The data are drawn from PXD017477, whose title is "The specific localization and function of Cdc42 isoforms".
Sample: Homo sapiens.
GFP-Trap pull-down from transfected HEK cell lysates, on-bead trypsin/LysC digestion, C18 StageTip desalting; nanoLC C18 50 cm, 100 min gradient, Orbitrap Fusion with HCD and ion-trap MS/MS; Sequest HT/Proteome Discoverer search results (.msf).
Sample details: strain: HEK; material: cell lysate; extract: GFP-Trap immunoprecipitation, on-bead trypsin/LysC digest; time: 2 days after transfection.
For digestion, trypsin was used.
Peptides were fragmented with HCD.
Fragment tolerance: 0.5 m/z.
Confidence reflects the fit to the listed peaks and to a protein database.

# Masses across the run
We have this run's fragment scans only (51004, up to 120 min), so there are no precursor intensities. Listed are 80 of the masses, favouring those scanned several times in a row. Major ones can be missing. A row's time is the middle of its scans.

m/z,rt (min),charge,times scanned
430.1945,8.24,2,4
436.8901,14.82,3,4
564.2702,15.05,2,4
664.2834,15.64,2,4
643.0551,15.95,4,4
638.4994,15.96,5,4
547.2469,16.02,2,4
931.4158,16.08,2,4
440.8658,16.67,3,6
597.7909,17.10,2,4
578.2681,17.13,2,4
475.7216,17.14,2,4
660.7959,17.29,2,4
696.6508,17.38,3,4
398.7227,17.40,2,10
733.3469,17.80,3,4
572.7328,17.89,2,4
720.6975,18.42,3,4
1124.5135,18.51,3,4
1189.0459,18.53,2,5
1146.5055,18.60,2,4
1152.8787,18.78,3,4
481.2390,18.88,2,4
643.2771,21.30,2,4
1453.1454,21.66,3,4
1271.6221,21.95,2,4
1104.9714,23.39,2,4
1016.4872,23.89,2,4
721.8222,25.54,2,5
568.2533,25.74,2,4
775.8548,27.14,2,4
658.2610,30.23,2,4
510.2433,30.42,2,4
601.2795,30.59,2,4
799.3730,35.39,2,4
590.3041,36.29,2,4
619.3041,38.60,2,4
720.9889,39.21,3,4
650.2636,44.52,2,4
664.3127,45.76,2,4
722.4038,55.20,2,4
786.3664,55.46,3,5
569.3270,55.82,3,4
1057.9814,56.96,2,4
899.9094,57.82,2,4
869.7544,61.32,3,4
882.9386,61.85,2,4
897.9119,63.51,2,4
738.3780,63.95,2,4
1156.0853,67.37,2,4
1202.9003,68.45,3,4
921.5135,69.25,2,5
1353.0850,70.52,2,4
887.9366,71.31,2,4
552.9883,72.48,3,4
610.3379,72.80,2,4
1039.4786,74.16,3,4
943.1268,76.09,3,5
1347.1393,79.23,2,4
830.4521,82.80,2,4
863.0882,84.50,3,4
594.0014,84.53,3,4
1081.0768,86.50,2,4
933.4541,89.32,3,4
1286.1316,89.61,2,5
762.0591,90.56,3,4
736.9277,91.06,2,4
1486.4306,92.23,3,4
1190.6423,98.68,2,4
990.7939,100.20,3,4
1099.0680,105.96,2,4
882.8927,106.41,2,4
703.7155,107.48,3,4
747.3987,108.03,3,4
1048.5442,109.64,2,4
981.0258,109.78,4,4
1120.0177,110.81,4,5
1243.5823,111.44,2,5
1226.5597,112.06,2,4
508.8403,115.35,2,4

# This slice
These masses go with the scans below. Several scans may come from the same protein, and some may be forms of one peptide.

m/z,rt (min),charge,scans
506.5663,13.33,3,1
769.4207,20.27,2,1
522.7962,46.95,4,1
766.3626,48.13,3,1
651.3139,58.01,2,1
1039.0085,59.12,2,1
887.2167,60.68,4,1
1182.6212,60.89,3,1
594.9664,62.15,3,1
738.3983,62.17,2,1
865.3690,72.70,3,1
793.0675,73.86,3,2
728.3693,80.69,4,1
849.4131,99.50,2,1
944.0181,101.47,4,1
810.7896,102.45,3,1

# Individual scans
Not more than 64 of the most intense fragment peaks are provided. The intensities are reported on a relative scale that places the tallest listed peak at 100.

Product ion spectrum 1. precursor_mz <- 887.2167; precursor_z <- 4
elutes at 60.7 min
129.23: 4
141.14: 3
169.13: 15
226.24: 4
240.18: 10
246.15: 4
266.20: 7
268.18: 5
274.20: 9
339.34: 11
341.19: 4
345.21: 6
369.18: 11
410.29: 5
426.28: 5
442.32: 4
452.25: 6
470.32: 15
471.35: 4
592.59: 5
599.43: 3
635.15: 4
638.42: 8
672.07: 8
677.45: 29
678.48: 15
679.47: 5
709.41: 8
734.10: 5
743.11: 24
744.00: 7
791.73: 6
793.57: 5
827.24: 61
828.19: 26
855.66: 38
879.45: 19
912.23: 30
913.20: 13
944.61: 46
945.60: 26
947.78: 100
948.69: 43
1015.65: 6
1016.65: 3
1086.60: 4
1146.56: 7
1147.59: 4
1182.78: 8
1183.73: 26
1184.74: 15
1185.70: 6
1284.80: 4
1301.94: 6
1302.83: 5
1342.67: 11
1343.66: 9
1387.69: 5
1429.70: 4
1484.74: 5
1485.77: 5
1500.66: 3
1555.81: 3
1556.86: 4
Ions assigned: {"b3-NH3+": 268.18, "y7++ or b4-NH3+": 339.34, "y4+": 426.28, "y13++": 592.59, "b13++": 599.43, "b14++": 635.15, "y7+": 677.45, "b16++": 743.11, "b17++": 791.73, "b9+": 793.57, "y18++": 827.24, "b18++": 855.66, "b19++": 912.23, "y10+": 944.61, "b20++": 947.78, "y11+": 1015.65, "y11+ 13C": 1016.65, "y12+": 1086.60, "y13+": 1183.73, "y13+ 13C": 1184.74, "y14+": 1284.80, "b28++": 1301.94, "y15+": 1387.69, "b16+": 1484.74, "b16+ 13C": 1485.77, "y17+": 1555.81, "y17+ 13C": 1556.86}
Rank 1: ARGAPSPGVLGPHASEPQLAPPACTPAAPAVPGPPGPR, probable, 90%
From: Serine/threonine-protein kinase PAK 4 (PAK4, O96013)

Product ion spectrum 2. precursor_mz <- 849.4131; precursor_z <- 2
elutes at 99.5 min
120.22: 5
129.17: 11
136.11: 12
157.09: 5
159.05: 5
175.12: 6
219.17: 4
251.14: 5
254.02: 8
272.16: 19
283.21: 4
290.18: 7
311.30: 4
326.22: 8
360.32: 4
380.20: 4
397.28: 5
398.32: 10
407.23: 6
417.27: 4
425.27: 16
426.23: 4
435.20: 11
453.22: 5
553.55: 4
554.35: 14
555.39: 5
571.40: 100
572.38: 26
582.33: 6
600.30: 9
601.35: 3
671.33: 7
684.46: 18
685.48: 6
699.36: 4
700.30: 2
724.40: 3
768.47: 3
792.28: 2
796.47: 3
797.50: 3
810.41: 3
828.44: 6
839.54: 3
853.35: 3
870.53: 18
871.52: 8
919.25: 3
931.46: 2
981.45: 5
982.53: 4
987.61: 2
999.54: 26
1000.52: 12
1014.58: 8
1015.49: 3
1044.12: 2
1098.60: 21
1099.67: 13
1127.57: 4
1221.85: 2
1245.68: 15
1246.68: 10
Ions assigned: {"imm W": 159.05, "y1+": 175.12, "y5-NH3+": 554.35, "y5-NH3+ 13C": 555.39, "y5+": 571.40, "y5+ 13C": 572.38, "y6+": 684.46, "y6+ 13C": 685.48, "b7-H2O+": 810.41, "b7+": 828.44, "y8+": 870.53, "y8+ 13C": 871.52, "b9+": 1014.58, "b9+ 13C": 1015.49, "b10+": 1127.57}
Rank 1: KWSNSQPADLAHMGR, favoured, 80%; else other, outside chance, 20%
From: SH2 domain-containing protein 3A (SH2D3A, Q9BRG2), if the peptide is right

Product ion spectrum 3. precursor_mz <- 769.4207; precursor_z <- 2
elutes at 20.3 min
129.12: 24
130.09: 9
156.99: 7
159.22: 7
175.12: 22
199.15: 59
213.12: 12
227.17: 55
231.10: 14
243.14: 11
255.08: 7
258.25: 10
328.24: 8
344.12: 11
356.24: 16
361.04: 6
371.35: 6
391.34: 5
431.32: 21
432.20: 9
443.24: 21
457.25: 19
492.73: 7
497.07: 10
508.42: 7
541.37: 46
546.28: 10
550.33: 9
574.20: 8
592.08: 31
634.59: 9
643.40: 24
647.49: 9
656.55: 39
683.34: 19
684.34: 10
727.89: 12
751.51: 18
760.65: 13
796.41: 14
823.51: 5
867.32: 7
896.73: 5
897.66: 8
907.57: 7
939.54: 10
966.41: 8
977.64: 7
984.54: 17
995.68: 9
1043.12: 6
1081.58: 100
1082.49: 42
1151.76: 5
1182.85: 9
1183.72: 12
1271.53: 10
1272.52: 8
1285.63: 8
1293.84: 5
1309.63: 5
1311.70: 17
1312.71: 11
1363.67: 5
Ions assigned: {"y1-H2O+": 156.99, "y1+": 175.12, "a2+": 199.15, "b2+": 227.17, "a3+": 328.24, "b3+": 356.24, "y3+": 431.32, "b4+": 457.25, "y8++": 492.73, "y9++": 541.37, "y4+": 546.28, "y10++": 592.08, "y11-H2O++": 647.49, "y11++": 656.55, "y5+": 683.34, "y5+ 13C": 684.34, "precursor-H2O++": 760.65, "y6+": 796.41, "y8+": 984.54, "y9+": 1081.58, "y9+ 13C": 1082.49, "y11+": 1311.70, "y11+ 13C": 1312.71, "b12+": 1363.67}
Rank 1: LLETPSTLHDQKR, secure, 99%
From: Exocyst complex component 2 (EXOC2, Q96KP1)

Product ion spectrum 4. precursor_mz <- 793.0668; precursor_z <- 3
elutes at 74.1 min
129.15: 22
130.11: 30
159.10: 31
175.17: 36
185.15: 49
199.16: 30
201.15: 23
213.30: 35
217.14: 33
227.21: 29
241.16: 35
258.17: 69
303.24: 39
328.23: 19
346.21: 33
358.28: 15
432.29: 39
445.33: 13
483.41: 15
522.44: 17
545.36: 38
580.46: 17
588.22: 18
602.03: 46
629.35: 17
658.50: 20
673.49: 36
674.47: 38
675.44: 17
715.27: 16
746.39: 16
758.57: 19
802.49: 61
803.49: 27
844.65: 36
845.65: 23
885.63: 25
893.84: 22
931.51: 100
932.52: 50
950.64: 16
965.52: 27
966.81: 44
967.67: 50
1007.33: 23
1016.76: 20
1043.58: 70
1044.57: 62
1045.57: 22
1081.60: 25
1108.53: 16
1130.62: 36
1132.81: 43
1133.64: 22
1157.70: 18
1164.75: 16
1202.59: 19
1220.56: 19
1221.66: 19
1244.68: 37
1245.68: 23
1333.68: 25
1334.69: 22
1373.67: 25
Ions assigned: {"y1+": 175.17, "b2-H2O+": 199.16, "b2+": 217.14, "y3+": 303.24, "b3-H2O+": 328.23, "b3+": 346.21, "y4+": 432.29, "b4+": 445.33, "b8++": 483.41, "y5+": 545.36, "b11-H2O++": 602.03, "y12++ or b12-H2O++": 658.50, "y6+": 673.49, "y7+": 802.49, "y7+ 13C": 803.49, "y16++": 885.63, "y8+": 931.51, "y8+ 13C": 932.52, "b8+": 965.52, "y17++": 966.81, "y18++": 1016.76, "y20++": 1132.81, "y10+": 1157.70, "b11-H2O+": 1202.59, "b11+": 1220.56, "y11+": 1244.68, "y11+ 13C": 1245.68, "b12+": 1333.68, "b12+ 13C": 1334.69}
Rank 1: ICEVYSRNPASLLEEQIEGAR, probable, 90%
From: Isoform 2 of Rho guanine nucleotide exchange factor 11 (ARHGEF11, O15085-2)

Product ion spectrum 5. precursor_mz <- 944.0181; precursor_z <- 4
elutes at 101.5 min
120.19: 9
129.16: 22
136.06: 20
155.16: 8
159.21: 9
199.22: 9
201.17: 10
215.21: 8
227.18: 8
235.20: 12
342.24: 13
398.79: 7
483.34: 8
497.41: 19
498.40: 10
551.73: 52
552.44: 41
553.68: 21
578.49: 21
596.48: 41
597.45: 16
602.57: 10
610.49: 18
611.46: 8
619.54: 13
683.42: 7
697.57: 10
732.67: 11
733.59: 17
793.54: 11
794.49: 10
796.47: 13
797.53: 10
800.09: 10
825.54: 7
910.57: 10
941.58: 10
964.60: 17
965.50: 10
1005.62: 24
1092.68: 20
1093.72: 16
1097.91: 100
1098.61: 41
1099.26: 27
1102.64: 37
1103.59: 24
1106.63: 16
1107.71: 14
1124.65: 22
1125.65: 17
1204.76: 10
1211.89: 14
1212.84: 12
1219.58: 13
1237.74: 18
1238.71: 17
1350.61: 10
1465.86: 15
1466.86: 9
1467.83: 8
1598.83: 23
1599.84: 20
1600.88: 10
Ions assigned: {"y1-H2O+": 129.16, "imm Y": 136.06, "a2+": 235.20, "b6++": 342.24, "b7++": 398.79, "y9++": 551.73, "b11++": 619.54, "b6+": 683.42, "y20+++": 732.67, "b13++": 733.59, "y6+": 793.54, "b7+": 796.47, "b8+": 910.57, "y17++": 964.60, "y8+": 1005.62, "y20++": 1097.91, "y9+": 1102.64, "y9+ 13C": 1103.59, "b10-H2O+": 1106.63, "b10+": 1124.65, "b10+ 13C": 1125.65, "b11+": 1237.74, "b11+ 13C": 1238.71, "b13+": 1465.86, "b13+ 13C": 1466.86, "y14+": 1599.84, "y14+ 13C": 1600.88}
Rank 1: VYSPHVLNLTLIDLPGITKVPVGDQ(deam)PPDIEYQIK, outside chance, 35%; else VYSPHVLNLTLIDLPGITKVPVGDQPPDIEYQIK with an M+1 precursor, outside chance, 35%; else other, outside chance, 30%
A deamidated peptide is hard to tell from a heavier isotope of the unmodified one.
From: Dynamin-2 (DNM2, P50570), if the peptide is right

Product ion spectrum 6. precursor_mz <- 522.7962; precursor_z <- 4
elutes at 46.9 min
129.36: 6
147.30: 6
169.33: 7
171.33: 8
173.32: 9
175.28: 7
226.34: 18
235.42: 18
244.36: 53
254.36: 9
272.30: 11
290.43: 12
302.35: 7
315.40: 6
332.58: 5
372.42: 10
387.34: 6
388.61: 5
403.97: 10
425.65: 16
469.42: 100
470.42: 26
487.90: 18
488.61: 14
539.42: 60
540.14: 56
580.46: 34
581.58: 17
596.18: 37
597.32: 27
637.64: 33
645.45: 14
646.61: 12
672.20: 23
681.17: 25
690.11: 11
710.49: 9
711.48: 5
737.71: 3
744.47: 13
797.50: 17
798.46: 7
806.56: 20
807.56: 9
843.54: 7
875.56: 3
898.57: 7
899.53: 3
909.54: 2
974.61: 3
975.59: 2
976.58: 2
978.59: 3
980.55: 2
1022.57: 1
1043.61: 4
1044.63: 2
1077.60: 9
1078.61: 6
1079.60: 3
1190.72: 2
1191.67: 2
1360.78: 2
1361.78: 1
Ions assigned: {"y1+": 147.30, "a2+ or y2-H2O+": 226.34, "y5++": 235.42, "y2+": 244.36, "b2+": 254.36, "y3+": 315.40, "y4+": 372.42, "b7++": 403.97, "y5+": 469.42, "y5+ 13C": 470.42, "b9++": 487.90, "b10++": 539.42, "y6-NH3+": 580.46, "b11++": 596.18, "b12-H2O++": 637.64, "b13-H2O++": 681.17, "b13++": 690.11, "y7+": 710.49, "y7+ 13C": 711.48, "b14-H2O++": 737.71, "y8+": 797.50, "y8+ 13C": 798.46, "b7+": 806.56, "b7+ 13C": 807.56, "a8+": 875.56, "y9+": 898.57, "y9+ 13C": 899.53, "b9+": 974.61, "b9+ 13C": 975.59, "b10+": 1077.60, "b10+ 13C": 1078.61, "b11+": 1190.72}
Rank 1: RPKPLVDPACITSIQPGAPK, probable, 90%
From: Serine/threonine-protein kinase PAK 4 (PAK4, O96013)

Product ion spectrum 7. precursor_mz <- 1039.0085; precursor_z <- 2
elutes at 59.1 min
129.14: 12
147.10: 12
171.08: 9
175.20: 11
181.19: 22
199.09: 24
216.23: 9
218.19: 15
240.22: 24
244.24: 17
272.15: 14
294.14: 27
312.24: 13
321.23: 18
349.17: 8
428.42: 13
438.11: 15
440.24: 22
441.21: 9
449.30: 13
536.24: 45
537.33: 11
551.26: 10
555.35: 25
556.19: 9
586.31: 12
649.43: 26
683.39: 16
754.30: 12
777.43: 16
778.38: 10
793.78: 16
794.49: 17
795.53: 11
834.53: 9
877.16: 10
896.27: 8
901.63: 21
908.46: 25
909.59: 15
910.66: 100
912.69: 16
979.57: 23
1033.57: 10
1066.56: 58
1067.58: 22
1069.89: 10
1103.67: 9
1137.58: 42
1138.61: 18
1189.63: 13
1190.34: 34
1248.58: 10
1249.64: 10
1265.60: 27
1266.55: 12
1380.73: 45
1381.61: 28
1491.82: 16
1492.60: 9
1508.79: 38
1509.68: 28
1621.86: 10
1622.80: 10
Ions assigned: {"y1-H2O+": 129.14, "y1+": 147.10, "y2+": 218.19, "b3-H2O+": 240.22, "y3+": 321.23, "y4+": 449.30, "y5+": 536.24, "y5+ 13C": 537.33, "y6+": 649.43, "y7+": 777.43, "y7+ 13C": 778.38, "b8-H2O+": 794.49, "y8+": 908.46, "y8+ 13C": 909.59, "y17++": 910.66, "y9+": 979.57, "y10+": 1066.56, "y10+ 13C": 1067.58, "y11+": 1137.58, "y11+ 13C": 1138.61, "y12+": 1265.60, "y12+ 13C": 1266.55, "y13+": 1380.73, "y13+ 13C": 1381.61, "y14+": 1508.79, "y14+ 13C": 1509.68, "y15+": 1621.86, "y15+ 13C": 1622.80}
Rank 1: ASVPTIQDQASAMQLSQCAK, probable, 90%
From: Talin-1 (TLN1, Q9Y490)

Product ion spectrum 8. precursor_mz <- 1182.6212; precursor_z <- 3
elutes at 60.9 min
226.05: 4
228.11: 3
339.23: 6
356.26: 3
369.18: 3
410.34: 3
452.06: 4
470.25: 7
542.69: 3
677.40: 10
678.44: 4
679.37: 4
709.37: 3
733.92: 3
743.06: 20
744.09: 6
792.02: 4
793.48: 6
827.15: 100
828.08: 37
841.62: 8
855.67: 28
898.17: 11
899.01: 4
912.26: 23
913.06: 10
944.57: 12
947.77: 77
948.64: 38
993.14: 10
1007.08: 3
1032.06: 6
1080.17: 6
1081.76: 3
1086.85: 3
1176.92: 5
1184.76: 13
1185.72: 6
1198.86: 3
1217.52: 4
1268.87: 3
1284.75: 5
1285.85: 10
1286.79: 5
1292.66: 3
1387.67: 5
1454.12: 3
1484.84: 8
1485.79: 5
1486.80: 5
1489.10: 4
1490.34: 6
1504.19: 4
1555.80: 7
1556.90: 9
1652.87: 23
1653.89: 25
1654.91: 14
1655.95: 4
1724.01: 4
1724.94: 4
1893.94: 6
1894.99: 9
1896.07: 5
Same neutral mass as scan 1, at another charge and at about the same time. Recurring here: that scan's b19++, b20++, y7+, y10+, y14+, y15+, y17+ and y18++.
Ions assigned: {"b2+": 228.11, "b4+": 356.26, "y7+": 677.40, "b16++": 743.06, "b9+": 793.48, "y18++": 827.15, "b18++": 855.67, "b19++": 912.26, "y10+": 944.57, "b20++": 947.77, "b23++": 1080.17, "y14+": 1284.75, "y15+": 1387.67, "b16+": 1484.84, "b16+ 13C": 1485.79, "y17+": 1555.80, "y18+": 1652.87, "y18+ 13C": 1653.89, "y19+": 1724.01, "y19+ 13C": 1724.94, "b20+": 1893.94}
Rank 1: ARGAPSPGVLGPHASEPQLAPPACTPAAPAVPGPPGPR, probable, 90%
From: Serine/threonine-protein kinase PAK 4 (PAK4, O96013)

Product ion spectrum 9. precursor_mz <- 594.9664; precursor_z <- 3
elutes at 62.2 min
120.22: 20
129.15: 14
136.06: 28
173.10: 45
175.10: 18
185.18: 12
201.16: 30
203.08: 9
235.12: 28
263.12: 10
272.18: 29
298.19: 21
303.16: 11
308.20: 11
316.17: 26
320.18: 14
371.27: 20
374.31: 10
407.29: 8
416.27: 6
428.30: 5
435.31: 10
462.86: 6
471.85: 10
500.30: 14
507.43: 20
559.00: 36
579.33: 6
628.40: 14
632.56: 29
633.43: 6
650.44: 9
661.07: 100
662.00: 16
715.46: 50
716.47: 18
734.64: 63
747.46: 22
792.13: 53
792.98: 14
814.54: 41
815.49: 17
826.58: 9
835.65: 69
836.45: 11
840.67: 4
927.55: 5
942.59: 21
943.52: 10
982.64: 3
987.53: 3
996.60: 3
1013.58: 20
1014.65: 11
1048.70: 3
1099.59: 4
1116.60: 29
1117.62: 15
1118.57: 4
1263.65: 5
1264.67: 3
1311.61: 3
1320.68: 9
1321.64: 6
Ions assigned: {"imm F": 120.22, "a2+": 173.10, "y1+": 175.10, "b2+": 201.16, "y2+": 272.18, "b3-H2O+": 298.19, "b3+": 316.17, "y3+": 371.27, "y8-H2O++": 462.86, "y8++": 471.85, "y4+": 500.30, "y9++": 507.43, "y10++": 559.00, "y5+": 628.40, "y11++": 632.56, "y12++": 661.07, "y6+": 715.46, "y6+ 13C": 716.47, "y13++": 734.64, "b14-H2O++": 747.46, "y14++": 792.13, "y7+": 814.54, "y7+ 13C": 815.49, "y15-H2O++": 826.58, "y15++": 835.65, "y8+": 942.59, "y8+ 13C": 943.52, "y9-NH3+": 996.60, "y9+": 1013.58, "y9+ 13C": 1014.65, "y10-NH3+": 1099.59, "y10+": 1116.60, "y10+ 13C": 1117.62, "y11+": 1263.65, "y11+ 13C": 1264.67, "y12+": 1320.68, "y12+ 13C": 1321.64}
Rank 1: LSDFGFCAQVSKEVPR, probable, 90%
From: Serine/threonine-protein kinase PAK 4 (PAK4, O96013)

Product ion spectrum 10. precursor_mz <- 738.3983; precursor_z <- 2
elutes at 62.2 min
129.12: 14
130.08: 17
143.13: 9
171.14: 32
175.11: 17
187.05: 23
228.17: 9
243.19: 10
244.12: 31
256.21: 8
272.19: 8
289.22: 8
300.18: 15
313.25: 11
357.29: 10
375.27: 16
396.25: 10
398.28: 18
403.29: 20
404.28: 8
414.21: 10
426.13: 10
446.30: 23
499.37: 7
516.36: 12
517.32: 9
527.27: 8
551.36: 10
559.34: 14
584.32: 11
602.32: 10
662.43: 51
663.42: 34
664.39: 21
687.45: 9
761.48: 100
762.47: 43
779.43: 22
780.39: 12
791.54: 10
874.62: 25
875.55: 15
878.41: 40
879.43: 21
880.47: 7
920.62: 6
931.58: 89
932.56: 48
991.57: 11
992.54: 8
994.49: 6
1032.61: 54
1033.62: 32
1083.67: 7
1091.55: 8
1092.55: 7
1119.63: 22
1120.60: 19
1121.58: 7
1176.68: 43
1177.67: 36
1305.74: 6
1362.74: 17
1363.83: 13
Ions assigned: {"a2+": 143.13, "b2+": 171.14, "y1+": 175.11, "y2-H2O+": 256.21, "a3+": 272.19, "b3+": 300.18, "b4+ or y3-H2O+": 357.29, "y3+": 375.27, "y4+": 446.30, "b6-H2O+": 527.27, "y5+": 559.34, "b7-H2O+": 584.32, "b7+": 602.32, "y6+": 662.43, "a8+": 687.45, "y7+": 761.48, "y7+ 13C": 762.47, "y8+": 874.62, "y8+ 13C": 875.55, "y9+": 931.58, "y9+ 13C": 932.56, "y10+": 1032.61, "y10+ 13C": 1033.62, "b12-H2O+": 1083.67, "y11+": 1119.63, "y11+ 13C": 1120.60, "y12+": 1176.68, "y12+ 13C": 1177.67, "y13+": 1305.74, "y14+": 1362.74, "y14+ 13C": 1363.83}
Rank 1: IGEGSTGIVCIATVR, probable, 90%
From: Serine/threonine-protein kinase PAK 4 (PAK4, O96013)

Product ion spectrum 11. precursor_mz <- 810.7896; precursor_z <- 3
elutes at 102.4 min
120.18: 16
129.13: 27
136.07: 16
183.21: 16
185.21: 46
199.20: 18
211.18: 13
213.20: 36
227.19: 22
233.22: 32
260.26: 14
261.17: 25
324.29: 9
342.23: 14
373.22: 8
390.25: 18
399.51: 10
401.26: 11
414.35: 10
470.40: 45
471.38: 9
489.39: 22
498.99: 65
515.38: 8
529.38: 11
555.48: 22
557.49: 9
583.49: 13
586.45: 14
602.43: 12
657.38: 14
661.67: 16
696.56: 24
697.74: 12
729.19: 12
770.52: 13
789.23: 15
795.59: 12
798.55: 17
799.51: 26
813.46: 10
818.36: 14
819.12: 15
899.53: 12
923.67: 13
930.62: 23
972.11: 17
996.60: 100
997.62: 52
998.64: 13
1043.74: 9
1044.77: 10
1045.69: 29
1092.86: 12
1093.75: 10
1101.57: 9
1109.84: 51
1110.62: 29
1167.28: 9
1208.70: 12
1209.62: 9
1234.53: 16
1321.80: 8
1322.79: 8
Ions assigned: {"imm F": 120.18, "a2+": 233.22, "b2+": 261.17, "b3+": 390.25, "y3+": 401.26, "b7++": 414.35, "b4+": 489.39, "y8++": 498.99, "y4+": 529.38, "b9++ or y9++": 555.48, "b5+": 602.43, "y5+": 657.38, "y11++ or b11++": 661.67, "y12++": 729.19, "y6+": 770.52, "y7+": 899.53, "y8+": 996.60, "y8+ 13C": 997.62, "y9+": 1109.84, "b10+": 1208.70, "b10+ 13C": 1209.62}
Rank 1: FLEVIKPFC[+31.9898]VILPEIQKPER, uncertain, 40%; else other, uncertain, 60%
From: Protein transport protein Sec61 subunit alpha isoform 1 (SEC61A1, P61619), if the peptide is right

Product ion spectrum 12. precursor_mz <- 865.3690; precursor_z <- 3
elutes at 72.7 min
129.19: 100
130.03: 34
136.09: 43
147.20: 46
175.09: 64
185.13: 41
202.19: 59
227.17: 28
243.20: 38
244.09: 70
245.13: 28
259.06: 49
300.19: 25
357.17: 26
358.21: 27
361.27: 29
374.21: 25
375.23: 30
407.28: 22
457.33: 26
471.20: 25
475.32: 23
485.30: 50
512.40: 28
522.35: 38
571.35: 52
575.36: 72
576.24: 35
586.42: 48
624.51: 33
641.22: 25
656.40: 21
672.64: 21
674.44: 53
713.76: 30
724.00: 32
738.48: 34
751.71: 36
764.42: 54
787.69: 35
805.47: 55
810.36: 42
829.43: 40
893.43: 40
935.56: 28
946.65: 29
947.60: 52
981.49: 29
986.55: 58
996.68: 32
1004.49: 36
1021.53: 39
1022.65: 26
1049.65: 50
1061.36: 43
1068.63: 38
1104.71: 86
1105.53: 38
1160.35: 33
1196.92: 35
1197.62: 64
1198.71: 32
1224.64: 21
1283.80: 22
Ions assigned: {"y1+": 175.09, "b2+": 202.19, "b3+": 259.06, "y2+": 361.27, "y3-NH3+": 457.33, "y4+": 575.36, "y4+ 13C": 576.24, "y10++": 641.22, "y5-H2O+": 656.40, "y5+": 674.44, "y6+": 805.47, "b10+": 981.49, "y18++": 996.68, "y19++ or b21++": 1061.36, "y20++": 1104.71, "y22++": 1196.92}
Rank 1: SNGQSEVAAHACASM[+15.9949]CD[-18.0106]EMVTLWR, outside chance, 30%; else other, favoured, 70%
From: Zinc finger SWIM domain-containing protein 8 (ZSWIM8, A7E2V4), if the peptide is right

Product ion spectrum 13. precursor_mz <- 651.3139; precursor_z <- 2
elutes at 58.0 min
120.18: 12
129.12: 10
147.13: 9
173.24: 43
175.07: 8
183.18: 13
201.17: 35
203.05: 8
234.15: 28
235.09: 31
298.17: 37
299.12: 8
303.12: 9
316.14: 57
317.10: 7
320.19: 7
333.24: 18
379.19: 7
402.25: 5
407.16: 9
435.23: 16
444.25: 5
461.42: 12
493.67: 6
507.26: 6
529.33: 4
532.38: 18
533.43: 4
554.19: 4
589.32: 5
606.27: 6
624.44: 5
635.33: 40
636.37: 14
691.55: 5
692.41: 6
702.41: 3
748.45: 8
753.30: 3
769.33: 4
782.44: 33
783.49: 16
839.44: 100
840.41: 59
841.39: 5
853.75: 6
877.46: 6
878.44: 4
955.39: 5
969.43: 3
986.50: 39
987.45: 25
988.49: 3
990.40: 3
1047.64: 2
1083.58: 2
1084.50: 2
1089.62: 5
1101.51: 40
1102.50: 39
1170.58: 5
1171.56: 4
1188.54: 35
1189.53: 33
Compared with scan 9, the neutral mass is about 481.26 Da lighter. Recurring here: that scan's b2+ and b3+. Shifted by that mass: that scan's y5+ to 147.13 (y1+ here), y6+ to 234.15 (y2+ here), y7+ to 333.24 (y3+ here), y8+ to 461.42 (y4+ here), y9+ to 532.38 (y5+ here).
Ions assigned: {"imm F": 120.18, "y1-H2O+": 129.12, "y1+": 147.13, "a2+": 173.24, "b2-H2O+": 183.18, "b2+": 201.17, "y2+": 234.15, "b3-H2O+": 298.17, "b3+": 316.14, "y3+": 333.24, "a4+": 435.23, "y4-NH3+": 444.25, "y4+": 461.42, "y9++": 493.67, "y5+": 532.38, "y5+ 13C": 533.43, "y6+": 635.33, "y6+ 13C": 636.37, "b7-NH3+": 753.30, "y7+": 782.44, "y7+ 13C": 783.49, "y8+": 839.44, "y8+ 13C": 840.41, "b8+": 841.39, "y9+": 986.50, "y9+ 13C": 987.45, "y10-H2O+": 1083.58, "y10-NH3+": 1084.50, "y10+": 1101.51, "y11-H2O+": 1170.58, "y11+": 1188.54}
Rank 1: LSDFGFCAQVSK, probable, 90%
From: Serine/threonine-protein kinase PAK 4 (PAK4, O96013) (or a close relative)

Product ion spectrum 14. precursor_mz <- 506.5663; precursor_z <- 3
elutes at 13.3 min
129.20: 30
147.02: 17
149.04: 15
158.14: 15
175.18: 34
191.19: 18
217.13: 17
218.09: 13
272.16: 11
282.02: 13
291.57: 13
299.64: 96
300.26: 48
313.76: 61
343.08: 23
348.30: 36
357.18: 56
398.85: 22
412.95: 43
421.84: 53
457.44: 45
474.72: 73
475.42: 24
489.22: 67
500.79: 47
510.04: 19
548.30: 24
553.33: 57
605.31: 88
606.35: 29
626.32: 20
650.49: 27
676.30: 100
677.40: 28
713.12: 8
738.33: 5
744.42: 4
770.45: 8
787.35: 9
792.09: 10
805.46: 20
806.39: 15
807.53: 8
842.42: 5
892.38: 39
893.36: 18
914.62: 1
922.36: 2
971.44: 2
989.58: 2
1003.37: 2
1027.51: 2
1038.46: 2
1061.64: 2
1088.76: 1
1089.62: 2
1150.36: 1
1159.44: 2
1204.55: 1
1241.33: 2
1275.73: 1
Ions assigned: {"y1-NH3+": 158.14, "y1+": 175.18, "y2-H2O+": 272.16, "b6++": 313.76, "b7++": 357.18, "b8-H2O++": 412.95, "b8++": 421.84, "b9++": 457.44, "b5+": 489.22, "precursor-H2O+++": 500.79, "y6+": 548.30, "y7+": 605.31, "y7+ 13C": 606.35, "b6+": 626.32, "y8+": 676.30, "y8+ 13C": 677.40, "y9-H2O+": 787.35, "y9+": 805.46, "b8+": 842.42, "y10+": 892.38, "y10+ 13C": 893.36, "b11+": 1027.51}
Rank 1: GRFAGHSEAGGGSGDR, secure, 99%
From: Serine/threonine-protein kinase PAK 4 (PAK4, O96013)

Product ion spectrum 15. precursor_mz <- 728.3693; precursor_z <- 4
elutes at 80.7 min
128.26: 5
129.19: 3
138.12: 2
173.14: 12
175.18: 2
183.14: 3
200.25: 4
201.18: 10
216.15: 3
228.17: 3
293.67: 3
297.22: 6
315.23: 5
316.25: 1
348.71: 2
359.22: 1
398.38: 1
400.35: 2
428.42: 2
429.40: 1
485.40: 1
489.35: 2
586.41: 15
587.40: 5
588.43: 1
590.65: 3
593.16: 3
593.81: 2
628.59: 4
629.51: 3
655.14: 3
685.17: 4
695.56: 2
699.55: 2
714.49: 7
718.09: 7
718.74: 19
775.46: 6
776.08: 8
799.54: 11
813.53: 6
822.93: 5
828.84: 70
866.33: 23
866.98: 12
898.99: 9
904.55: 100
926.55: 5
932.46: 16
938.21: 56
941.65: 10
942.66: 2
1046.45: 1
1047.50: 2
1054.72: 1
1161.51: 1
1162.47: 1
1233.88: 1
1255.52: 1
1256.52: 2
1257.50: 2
Ions assigned: {"b2+": 173.14, "y1+": 175.18, "y3++ or b4++": 201.18, "y5++": 315.23, "b17-H2O++": 866.98, "b9-H2O+": 926.55}
Rank 1: ATLDSVVEECVSFVGVDIN[+0.9840]ICSEVLLR, uncertain, 50%; else ATLDSVVEECVSFVGVDINICSEVLLR with an M+1 precursor, outside chance, 35%; else other, outside chance, 15%
A deamidated peptide is hard to tell from a heavier isotope of the unmodified one.
From: S1 RNA-binding domain-containing protein 1 (SRBD1, Q8N5C6)

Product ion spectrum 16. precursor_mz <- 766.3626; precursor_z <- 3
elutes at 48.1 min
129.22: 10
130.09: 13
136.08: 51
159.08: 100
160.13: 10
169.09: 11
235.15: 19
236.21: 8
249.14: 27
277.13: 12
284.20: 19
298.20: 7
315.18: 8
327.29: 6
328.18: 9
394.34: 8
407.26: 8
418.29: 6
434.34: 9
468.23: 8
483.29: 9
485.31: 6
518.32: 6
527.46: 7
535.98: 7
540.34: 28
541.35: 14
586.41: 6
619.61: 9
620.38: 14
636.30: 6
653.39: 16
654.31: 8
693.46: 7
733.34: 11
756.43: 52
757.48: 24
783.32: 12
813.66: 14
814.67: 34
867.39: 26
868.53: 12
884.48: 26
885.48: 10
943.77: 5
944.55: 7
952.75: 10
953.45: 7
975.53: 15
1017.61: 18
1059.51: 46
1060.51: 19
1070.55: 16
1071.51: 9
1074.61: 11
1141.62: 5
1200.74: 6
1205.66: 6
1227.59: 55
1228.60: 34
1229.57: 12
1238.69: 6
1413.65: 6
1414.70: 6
Ions assigned: {"y1-H2O+": 129.22, "y1-NH3+": 130.09, "imm Y": 136.08, "imm W": 159.08, "a2+": 249.14, "b2+": 277.13, "y2+": 284.20, "y6++": 327.29, "y3-H2O+": 394.34, "y4+": 483.29, "y9++": 535.98, "y5+": 540.34, "y6-NH3+": 636.30, "y6+": 653.39, "y6+ 13C": 654.31, "y7+": 756.43, "y7+ 13C": 757.48, "y8-NH3+": 867.39, "y8-NH3+ 13C": 868.53, "y8+": 884.48, "y8+ 13C": 885.48, "b18++": 943.77, "b9+": 944.55, "b10+": 1059.51, "b10+ 13C": 1060.51, "y9+": 1070.55, "y9+ 13C": 1071.51, "y10+": 1141.62, "b12+": 1227.59, "b12+ 13C": 1228.60, "y11+": 1238.69, "b13+": 1413.65, "b13+ 13C": 1414.70}
Rank 1: YLSDLHASGDPAWQCIGAQHK, probable, 90%
From: Exocyst complex component 2 (EXOC2, Q96KP1)

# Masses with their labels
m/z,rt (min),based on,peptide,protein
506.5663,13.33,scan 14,GRFAGHSEAGGGSGDR,PAK4
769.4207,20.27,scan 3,LLETPSTLHDQKR,EXOC2
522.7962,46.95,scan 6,RPKPLVDPACITSIQPGAPK,PAK4
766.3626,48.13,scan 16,YLSDLHASGDPAWQCIGAQHK,EXOC2
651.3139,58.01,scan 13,LSDFGFCAQVSK,PAK4 (or a close relative)
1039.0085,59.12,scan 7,ASVPTIQDQASAMQLSQCAK,TLN1
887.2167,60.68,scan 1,ARGAPSPGVLGPHASEPQLAPPACTPAAPAVPGPPGPR,PAK4
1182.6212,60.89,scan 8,ARGAPSPGVLGPHASEPQLAPPACTPAAPAVPGPPGPR,PAK4
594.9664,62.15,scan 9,LSDFGFCAQVSKEVPR,PAK4
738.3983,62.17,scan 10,IGEGSTGIVCIATVR,PAK4
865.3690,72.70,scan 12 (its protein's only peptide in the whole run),SNGQSEVAAHACASM[+15.9949]CD[-18.0106]EMVTLWR (only a guess),"ZSWIM8, if the peptide is right (rests on one peptide)"
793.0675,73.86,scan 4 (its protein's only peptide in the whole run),ICEVYSRNPASLLEEQIEGAR,ARHGEF11 (rests on one peptide)
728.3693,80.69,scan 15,ATLDSVVEECVSFVGVDIN[+0.9840]ICSEVLLR (uncertain),SRBD1
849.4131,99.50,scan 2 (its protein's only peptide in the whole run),KWSNSQPADLAHMGR (uncertain),"SH2D3A, if the peptide is right (rests on one peptide)"
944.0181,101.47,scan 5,VYSPHVLNLTLIDLPGITKVPVGDQ(deam)PPDIEYQIK (only a guess),"DNM2, if the peptide is right"
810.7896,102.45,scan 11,FLEVIKPFC[+31.9898]VILPEIQKPER (only a guess),"SEC61A1, if the peptide is right"

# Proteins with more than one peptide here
- Scans 1, 6, 8, 9, 10, 13 and 14: 6 peptides of Serine/threonine-protein kinase PAK 4 (PAK4, O96013). These scans cover residues 49-68, 136-151, 253-290, 327-341 and 456-471 of its 591 residues. 1 of the peptides could also come from a close relative.
- Scans 3 and 16: 2 peptides of Exocyst complex component 2 (EXOC2, Q96KP1). These scans cover residues 343-355 and 359-379 of its 924 residues.